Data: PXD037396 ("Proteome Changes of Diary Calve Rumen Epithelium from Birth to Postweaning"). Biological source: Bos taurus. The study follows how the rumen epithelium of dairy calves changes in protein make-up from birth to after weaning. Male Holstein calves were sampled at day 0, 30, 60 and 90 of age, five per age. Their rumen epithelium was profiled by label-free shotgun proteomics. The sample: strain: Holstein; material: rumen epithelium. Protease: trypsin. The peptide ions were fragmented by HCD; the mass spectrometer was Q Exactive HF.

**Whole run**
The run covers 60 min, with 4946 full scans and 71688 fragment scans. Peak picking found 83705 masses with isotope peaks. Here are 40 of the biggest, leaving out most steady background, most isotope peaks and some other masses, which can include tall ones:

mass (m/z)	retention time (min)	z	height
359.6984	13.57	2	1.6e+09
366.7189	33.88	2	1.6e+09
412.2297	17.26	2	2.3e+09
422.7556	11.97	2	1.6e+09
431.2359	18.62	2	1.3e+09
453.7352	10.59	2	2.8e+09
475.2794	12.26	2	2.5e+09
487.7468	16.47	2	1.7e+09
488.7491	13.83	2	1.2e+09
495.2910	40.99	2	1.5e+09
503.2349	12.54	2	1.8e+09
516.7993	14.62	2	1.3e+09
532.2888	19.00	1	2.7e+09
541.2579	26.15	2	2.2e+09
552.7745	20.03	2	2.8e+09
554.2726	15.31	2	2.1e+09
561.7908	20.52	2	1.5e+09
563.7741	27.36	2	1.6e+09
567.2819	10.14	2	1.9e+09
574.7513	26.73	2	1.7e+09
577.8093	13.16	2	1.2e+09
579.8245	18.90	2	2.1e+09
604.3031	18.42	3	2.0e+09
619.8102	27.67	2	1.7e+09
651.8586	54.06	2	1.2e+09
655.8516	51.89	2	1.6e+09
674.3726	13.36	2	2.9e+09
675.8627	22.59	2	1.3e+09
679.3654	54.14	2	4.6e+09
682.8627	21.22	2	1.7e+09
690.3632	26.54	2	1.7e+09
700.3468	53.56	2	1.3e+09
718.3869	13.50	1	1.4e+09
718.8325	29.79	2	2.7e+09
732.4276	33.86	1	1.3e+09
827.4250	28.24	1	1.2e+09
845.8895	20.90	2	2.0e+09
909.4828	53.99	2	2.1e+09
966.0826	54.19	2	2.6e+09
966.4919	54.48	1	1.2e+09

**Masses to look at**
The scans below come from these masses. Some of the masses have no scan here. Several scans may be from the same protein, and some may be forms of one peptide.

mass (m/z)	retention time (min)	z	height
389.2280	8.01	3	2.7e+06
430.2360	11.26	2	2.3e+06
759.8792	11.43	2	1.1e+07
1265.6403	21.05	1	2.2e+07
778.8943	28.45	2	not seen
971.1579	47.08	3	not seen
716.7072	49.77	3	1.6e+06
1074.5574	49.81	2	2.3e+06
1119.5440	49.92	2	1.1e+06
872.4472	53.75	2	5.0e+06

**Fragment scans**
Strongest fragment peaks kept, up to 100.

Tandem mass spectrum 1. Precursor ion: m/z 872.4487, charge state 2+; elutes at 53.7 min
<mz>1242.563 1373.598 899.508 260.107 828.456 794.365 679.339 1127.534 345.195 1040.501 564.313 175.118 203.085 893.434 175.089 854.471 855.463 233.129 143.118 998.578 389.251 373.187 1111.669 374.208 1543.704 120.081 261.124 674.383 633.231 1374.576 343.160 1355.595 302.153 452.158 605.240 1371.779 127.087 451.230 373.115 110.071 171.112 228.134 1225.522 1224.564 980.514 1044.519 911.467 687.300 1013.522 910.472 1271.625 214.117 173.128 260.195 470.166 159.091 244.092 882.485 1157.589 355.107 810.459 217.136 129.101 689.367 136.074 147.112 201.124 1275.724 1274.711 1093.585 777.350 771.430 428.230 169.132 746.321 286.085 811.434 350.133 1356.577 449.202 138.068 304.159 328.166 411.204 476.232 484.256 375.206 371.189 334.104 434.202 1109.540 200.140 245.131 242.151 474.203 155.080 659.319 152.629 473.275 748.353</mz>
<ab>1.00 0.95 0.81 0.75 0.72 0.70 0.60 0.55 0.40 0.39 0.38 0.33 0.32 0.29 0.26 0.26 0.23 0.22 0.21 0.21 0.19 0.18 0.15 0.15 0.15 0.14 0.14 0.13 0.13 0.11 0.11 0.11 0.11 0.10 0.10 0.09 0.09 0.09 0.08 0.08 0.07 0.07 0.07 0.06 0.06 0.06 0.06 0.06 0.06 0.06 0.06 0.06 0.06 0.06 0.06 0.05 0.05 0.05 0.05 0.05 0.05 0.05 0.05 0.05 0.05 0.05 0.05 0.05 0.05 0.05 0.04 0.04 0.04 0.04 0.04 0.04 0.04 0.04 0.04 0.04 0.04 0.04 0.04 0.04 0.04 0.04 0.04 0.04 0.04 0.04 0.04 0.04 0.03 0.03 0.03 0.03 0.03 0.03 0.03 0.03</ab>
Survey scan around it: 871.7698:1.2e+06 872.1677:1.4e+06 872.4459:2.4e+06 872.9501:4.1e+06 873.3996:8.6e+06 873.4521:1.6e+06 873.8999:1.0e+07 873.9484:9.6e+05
Matches:
1. C[Pyro-carbamidomethyl]AASPYLVPLTLHYR 0.70
Annotated peaks:
* 110.071 = immonium H
* 136.074 = immonium Y
* 175.118 = y1
* 286.085 = b3
* 355.107 = b4-H2O
* 373.115 = b4
* 452.158 = b5-H2O
* 470.166 = b5
* 605.240 = a6
* 633.231 = b6
* 689.367 = y5
* 746.321 = b7
* 882.485 = y7-NH3
* 899.508 = y7
* 998.578 = y8
* 1111.669 = y9
* 1274.711 = y10
* 1275.724 = y10 13C
* 1371.779 = y11

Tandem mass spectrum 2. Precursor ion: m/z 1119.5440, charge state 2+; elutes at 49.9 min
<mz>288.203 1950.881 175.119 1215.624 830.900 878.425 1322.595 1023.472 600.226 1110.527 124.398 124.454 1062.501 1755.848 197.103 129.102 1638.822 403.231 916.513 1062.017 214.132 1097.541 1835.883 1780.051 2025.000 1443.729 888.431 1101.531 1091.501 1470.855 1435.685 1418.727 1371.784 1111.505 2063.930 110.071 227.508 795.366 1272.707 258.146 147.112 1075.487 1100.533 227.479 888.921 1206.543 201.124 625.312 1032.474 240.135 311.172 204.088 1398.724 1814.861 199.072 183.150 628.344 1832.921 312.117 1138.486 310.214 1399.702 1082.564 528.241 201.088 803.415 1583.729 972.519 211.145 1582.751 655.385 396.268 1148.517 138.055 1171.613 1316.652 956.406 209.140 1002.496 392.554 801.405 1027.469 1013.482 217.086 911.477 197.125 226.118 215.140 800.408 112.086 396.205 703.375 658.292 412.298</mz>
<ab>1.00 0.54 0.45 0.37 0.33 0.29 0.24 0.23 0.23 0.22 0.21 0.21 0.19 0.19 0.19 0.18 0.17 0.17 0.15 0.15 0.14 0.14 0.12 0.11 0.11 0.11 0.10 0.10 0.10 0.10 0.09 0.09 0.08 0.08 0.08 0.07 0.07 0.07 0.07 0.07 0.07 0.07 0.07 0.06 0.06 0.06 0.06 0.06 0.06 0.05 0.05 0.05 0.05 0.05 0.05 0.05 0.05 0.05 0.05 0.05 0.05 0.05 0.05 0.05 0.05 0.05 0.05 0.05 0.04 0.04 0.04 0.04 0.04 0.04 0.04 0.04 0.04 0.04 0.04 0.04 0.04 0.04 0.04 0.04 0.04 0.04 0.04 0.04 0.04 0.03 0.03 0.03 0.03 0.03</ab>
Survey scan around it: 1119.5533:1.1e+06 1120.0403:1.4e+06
Matches:
1. GRPITMFIPSDVENYDDIR 0.99
Annotated peaks:
* 112.086 = immonium R-NH3
* 175.119 = y1
* 183.150 = internal PI-CO
* 197.103 = b2-NH3
* 211.145 = internal PI
* 214.132 = b2
* 215.140 = internal IT
* 288.203 = y2
* 403.231 = y3
* 795.366 = y6
* 803.415 = b7
* 916.513 = b8
* 1023.472 = y8
* 1032.474 = b18(2+)
* 1082.564 = b10-H2O
* 1110.527 = precursor-H2O(2+)
* 1138.486 = y9
* 1215.624 = b11
* 1322.595 = y11
* 1435.685 = y12
* 1443.729 = b13
* 1582.751 = y13
* 1814.861 = y15
* 1835.883 = b16
* 1950.881 = b17
* 2025.000 = y17

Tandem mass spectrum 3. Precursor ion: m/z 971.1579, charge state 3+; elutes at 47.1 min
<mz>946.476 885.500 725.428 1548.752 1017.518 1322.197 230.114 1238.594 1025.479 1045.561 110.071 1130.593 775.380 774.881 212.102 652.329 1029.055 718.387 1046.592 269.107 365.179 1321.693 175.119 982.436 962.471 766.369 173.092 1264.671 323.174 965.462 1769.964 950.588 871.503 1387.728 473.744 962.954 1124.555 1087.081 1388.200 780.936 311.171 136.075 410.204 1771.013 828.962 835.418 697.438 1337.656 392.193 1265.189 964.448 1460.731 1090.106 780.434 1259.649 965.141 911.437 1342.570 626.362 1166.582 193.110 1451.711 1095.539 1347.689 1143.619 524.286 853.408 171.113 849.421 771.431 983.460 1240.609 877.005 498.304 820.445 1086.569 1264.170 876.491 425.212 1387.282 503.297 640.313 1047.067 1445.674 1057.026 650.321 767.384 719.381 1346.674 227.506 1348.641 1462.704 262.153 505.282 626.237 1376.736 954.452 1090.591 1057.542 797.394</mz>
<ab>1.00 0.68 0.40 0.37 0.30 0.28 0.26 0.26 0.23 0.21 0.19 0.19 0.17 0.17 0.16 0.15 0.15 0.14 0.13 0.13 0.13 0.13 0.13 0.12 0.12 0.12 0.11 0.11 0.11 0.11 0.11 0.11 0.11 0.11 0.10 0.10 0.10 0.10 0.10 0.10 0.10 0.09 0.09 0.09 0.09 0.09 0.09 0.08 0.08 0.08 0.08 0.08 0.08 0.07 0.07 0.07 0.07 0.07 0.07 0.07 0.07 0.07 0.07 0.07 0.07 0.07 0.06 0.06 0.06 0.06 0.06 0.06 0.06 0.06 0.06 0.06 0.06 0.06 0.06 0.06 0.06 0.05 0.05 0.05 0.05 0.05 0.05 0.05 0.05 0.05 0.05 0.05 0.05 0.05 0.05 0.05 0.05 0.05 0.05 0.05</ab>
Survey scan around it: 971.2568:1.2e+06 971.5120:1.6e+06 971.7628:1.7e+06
Matches:
1. HMDGGQIDGQEITATAVLAPWPRPPPR isolated at M+1 0.50
2. HMDGGQIDGQ[Deamidated]EITATAVLAPWPRPPPR 0.05
Annotated peaks for the first candidate:
* 110.071 = immonium H
* 175.119 = y1
* 269.107 = b2
* 626.237 = b6
* 965.141 = precursor-NH3(3+)
* 1029.055 = y19(2+)
* 1086.569 = y20(2+)
* 1264.170 = y24(2+)
* 1264.671 = y24(2+) 13C
* 1321.693 = y25(2+)
* 1322.197 = y25(2+) 13C

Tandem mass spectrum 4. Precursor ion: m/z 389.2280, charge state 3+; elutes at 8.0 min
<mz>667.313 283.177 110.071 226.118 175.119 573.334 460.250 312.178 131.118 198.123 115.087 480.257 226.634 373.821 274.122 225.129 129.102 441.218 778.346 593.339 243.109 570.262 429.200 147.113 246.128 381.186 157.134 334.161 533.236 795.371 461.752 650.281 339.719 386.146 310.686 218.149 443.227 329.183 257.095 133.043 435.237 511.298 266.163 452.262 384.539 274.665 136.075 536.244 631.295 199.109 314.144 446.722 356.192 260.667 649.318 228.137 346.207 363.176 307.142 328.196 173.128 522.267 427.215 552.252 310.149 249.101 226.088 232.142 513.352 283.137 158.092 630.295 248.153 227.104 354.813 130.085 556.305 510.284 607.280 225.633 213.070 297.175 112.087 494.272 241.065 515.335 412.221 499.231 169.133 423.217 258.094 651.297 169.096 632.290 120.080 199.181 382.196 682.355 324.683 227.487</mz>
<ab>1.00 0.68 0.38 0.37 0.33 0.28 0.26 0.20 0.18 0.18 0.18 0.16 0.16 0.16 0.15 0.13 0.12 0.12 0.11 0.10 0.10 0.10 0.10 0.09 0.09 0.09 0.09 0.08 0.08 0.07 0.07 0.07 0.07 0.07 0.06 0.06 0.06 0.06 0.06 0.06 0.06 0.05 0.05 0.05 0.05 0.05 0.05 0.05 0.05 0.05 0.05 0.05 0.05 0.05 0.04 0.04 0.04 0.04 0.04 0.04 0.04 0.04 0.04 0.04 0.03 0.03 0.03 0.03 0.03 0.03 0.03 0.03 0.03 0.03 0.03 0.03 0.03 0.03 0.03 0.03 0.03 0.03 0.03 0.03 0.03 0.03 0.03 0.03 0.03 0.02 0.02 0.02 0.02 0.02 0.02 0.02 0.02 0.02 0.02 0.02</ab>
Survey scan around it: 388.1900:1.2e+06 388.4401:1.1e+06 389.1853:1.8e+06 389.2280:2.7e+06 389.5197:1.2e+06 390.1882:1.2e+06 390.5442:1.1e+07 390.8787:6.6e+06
Matches:
1. HKDVIINQAK 0.99
Annotated peaks:
* 110.071 = immonium H
* 129.102 = y1-H2O
* 130.085 = y1-NH3
* 147.113 = y1
* 218.149 = y2
* 248.153 = b2-H2O
* 266.163 = b2
* 297.175 = b5(2+)
* 314.144 = internal NQA
* 328.196 = y3-H2O
* 329.183 = y3-NH3
* 346.207 = y3
* 356.192 = internal INQ
* 363.176 = b3-H2O
* 381.186 = b3
* 443.227 = y4-NH3
* 452.262 = a4
* 460.250 = y4
* 480.257 = b4
* 510.284 = b9(2+)
* 556.305 = y5-NH3
* 573.334 = y5
* 593.339 = b5
Apparently also in the isolation window: IC[Carbamidomethyl]PQPEEHR, 3+, precursor 389.19. Ions: y1 175.119, b2 274.122, y2 312.178, y3 441.218, b4 499.231, y4 570.262, y5 667.313, y6 795.371

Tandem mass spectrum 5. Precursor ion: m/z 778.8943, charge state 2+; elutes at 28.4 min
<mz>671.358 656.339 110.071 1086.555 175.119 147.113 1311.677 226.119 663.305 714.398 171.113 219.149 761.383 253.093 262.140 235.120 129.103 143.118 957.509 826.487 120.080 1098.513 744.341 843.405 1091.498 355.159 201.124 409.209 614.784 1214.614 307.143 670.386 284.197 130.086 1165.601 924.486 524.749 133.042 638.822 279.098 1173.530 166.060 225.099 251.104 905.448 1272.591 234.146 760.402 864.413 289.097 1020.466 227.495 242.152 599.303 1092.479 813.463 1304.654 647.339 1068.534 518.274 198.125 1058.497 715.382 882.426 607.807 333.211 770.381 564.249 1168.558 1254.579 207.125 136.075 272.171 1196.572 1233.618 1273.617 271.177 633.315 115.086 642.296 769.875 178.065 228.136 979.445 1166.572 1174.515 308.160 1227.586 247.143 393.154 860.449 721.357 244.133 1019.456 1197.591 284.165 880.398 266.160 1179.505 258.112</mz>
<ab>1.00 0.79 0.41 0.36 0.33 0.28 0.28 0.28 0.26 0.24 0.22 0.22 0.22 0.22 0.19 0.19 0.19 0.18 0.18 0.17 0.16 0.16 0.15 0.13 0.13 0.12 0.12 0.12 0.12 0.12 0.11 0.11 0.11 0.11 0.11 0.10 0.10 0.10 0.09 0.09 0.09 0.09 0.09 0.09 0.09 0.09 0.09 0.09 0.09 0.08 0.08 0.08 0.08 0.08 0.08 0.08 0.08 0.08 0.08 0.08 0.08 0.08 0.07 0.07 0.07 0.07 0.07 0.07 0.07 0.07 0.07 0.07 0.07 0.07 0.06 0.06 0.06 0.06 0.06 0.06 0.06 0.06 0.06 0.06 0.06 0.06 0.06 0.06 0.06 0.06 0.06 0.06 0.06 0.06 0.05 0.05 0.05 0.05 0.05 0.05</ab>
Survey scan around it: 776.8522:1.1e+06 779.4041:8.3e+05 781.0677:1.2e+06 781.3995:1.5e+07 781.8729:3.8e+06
Matches:
1. DYLSHQVPVSFHK 0.99
Annotated peaks:
* 110.071 = immonium H
* 120.080 = immonium F
* 129.103 = y1-H2O
* 130.086 = y1-NH3
* 136.075 = immonium Y
* 147.113 = y1
* 251.104 = a2
* 266.160 = y2-H2O
* 279.098 = b2
* 518.274 = y4
* 714.398 = y6
* 744.341 = b6
* 770.381 = precursor-NH3(2+)
* 813.463 = y7
* 843.405 = b7
* 924.486 = y8-NH3
* 1165.601 = y10
* 1273.617 = b11

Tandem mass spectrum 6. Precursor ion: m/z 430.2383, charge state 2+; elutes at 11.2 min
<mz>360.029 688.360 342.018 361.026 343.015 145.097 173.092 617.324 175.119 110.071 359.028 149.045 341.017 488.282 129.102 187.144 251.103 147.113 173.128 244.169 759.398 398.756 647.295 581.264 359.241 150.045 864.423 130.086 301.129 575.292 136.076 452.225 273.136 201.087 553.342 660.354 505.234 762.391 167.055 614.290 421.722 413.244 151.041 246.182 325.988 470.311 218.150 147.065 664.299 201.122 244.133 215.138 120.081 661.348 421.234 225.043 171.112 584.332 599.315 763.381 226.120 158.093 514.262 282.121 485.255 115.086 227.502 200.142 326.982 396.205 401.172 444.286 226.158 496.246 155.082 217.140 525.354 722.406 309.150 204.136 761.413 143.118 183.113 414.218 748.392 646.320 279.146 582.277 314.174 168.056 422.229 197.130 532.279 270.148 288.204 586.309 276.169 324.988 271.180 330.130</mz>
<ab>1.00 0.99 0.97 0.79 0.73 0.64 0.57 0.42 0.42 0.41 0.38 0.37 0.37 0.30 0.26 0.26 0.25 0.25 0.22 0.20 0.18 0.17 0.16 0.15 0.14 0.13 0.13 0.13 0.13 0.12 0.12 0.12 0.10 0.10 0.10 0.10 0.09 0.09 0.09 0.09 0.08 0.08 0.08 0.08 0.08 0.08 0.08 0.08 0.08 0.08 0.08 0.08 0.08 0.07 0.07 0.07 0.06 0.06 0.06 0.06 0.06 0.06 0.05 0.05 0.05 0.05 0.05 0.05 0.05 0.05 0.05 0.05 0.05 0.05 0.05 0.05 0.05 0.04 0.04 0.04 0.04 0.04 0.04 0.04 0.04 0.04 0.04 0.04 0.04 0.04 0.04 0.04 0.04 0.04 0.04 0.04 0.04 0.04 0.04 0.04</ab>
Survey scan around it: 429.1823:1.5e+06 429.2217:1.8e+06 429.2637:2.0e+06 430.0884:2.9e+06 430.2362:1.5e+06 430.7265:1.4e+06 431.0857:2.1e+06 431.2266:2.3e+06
Matches:
1. HYLAEVK 0.90
2. VAADAVNAK isolated at M+1 0.10
Annotated peaks for the first candidate:
* 110.071 = immonium H
* 129.102 = y1-H2O
* 130.086 = y1-NH3
* 136.076 = immonium Y
* 147.113 = y1
* 246.182 = y2
* 273.136 = a2
* 301.129 = b2
* 396.205 = b3-H2O
* 414.218 = b3
* 421.234 = precursor-H2O(2+)
* 421.722 = precursor-NH3(2+)
* 485.255 = b4
* 614.290 = b5
* 722.406 = y6

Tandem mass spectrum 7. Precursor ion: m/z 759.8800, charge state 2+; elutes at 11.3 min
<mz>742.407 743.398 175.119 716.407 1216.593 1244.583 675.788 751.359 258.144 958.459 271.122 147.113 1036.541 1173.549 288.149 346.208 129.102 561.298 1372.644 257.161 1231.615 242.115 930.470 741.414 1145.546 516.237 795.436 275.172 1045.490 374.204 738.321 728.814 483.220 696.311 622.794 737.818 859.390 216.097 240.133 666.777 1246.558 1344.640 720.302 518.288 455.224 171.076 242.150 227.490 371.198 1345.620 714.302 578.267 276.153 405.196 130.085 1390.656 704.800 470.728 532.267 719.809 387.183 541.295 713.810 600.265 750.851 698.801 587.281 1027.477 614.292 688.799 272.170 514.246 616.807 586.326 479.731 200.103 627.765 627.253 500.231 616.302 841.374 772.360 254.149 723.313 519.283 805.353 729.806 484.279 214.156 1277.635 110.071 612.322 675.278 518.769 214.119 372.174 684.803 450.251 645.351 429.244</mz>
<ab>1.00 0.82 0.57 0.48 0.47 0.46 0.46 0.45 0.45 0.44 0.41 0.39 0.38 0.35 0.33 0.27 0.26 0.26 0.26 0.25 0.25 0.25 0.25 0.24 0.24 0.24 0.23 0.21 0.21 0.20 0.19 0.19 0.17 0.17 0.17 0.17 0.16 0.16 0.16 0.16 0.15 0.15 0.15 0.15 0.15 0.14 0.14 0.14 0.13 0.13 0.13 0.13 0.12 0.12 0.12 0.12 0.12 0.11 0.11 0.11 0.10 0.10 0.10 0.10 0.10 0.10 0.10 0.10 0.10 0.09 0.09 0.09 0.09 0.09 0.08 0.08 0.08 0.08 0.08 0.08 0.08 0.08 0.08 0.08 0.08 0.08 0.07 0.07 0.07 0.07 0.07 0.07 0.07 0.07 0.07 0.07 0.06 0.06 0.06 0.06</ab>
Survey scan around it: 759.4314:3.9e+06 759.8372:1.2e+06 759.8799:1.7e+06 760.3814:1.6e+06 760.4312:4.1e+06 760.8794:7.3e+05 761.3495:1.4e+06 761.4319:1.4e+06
Matches:
1. MRPGVAC[Carbamidomethyl]SVSQAQK 0.99
Annotated peaks:
* 129.102 = y1-H2O
* 130.085 = y1-NH3
* 147.113 = y1
* 254.149 = internal PGV
* 257.161 = y2-H2O
* 258.144 = y2-NH3
* 271.122 = b2-NH3
* 275.172 = y2
* 288.149 = b2
* 346.208 = y3
* 374.204 = y7(2+)
* 470.728 = b9-H2O(2+)
* 479.731 = b9(2+)
* 514.246 = b10-H2O(2+)
* 541.295 = b5
* 561.298 = y5
* 578.267 = b11-H2O(2+)
* 587.281 = b11(2+)
* 612.322 = b6
* 614.292 = b12-NH3(2+)
* 616.302 = y12(2+)
* 616.807 = y12(2+) 13C
* 622.794 = b12(2+)
* 751.359 = precursor-NH3(2+)
* 772.360 = b7
* 841.374 = b8-H2O
* 859.390 = b8
* 958.459 = b9
* 1027.477 = b10-H2O
* 1045.490 = b10
* 1145.546 = a11
* 1173.549 = b11
* 1216.593 = a12
* 1231.615 = y12
* 1244.583 = b12
* 1372.644 = b13

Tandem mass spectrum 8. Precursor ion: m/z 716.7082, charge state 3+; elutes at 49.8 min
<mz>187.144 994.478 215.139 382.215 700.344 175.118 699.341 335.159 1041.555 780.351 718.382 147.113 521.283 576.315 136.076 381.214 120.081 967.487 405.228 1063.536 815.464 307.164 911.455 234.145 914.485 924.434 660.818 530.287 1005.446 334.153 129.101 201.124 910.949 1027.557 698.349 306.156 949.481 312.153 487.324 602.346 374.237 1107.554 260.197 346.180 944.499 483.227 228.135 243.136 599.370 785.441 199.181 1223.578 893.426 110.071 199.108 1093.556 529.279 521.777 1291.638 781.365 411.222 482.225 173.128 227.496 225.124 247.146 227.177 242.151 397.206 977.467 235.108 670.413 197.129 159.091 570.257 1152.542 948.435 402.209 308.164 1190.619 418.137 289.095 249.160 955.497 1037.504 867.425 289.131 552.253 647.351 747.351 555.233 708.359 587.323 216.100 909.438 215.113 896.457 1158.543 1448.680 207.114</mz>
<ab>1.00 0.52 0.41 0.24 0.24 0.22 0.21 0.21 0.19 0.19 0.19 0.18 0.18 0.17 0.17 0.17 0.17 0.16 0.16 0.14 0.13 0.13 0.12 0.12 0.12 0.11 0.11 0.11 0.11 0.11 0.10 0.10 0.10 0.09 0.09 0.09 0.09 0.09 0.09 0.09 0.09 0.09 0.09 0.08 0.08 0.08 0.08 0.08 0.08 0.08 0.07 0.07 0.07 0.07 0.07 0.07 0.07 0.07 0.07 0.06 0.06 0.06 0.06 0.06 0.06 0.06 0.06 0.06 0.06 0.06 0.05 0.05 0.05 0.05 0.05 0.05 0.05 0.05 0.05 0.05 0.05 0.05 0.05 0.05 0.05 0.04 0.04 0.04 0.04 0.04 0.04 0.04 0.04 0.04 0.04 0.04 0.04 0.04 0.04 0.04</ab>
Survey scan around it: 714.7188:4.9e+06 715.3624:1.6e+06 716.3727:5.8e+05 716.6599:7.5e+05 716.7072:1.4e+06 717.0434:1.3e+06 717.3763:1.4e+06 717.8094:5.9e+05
Matches:
1. TILSNQTVDIPENVDINLK plus a sodium ion in place of a proton (+21.982 Da), site not determined 0.90
Annotated peaks:
* 129.101 = y1-H2O
* 147.113 = y1
* 187.144 = a2
* 197.129 = b2-H2O
* 215.139 = b2
* 260.197 = y2
* 374.237 = y3
* 487.324 = y4
* 521.283 = y9(2+)
* 602.346 = y5
* 815.464 = y7
* 867.425 = y15(2+)
* 910.949 = y16(2+)
* 911.455 = y16(2+) 13C
* 944.499 = y8
* 967.487 = y17(2+)
* 977.467 = b9-NH3
* 994.478 = b9
* 1041.555 = y9
* 1107.554 = b10
* 1291.638 = y11

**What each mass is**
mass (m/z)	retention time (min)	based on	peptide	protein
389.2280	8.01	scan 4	HKDVIINQAK	EML4
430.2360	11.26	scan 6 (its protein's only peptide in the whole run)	HYLAEVK	CHKB (rests on one peptide)
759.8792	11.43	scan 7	MRPGVAC[Carbamidomethyl]SVSQAQK	RPL9
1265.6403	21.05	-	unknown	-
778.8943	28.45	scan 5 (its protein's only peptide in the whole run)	DYLSHQVPVSFHK	COPG (rests on one peptide)
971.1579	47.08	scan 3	HMDGGQIDGQEITATAVLAPWPRPPPR isolated at M+1 (only a guess)	RNPS1, if the peptide is right
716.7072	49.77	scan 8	TILSNQTVDIPENVDINLK + a sodium ion in place of a proton (+21.982 Da) (site open)	RPL9
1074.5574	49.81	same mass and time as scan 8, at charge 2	TILSNQTVDIPENVDINLK, carrying a sodium ion in place of a proton (+21.982 Da) at an undetermined site	RPL9
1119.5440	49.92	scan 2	GRPITMFIPSDVENYDDIR	EML4
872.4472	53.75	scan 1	C[Pyro-carbamidomethyl]AASPYLVPLTLHYR (uncertain)	NUDT14, if the peptide is right

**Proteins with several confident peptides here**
- Scans 2 and 4: 2 peptides of Echinoderm microtubule-associated protein-like 4 (EML4, A0AAA9S0H3). These scans cover residues 232-241 and 261-279 of its 1009 residues.
- Scans 7 and 8: 2 peptides of Large ribosomal subunit protein uL6 (RPL9, Q3SYR7). These scans cover residues 3-21 and 128-141 of its 192 residues.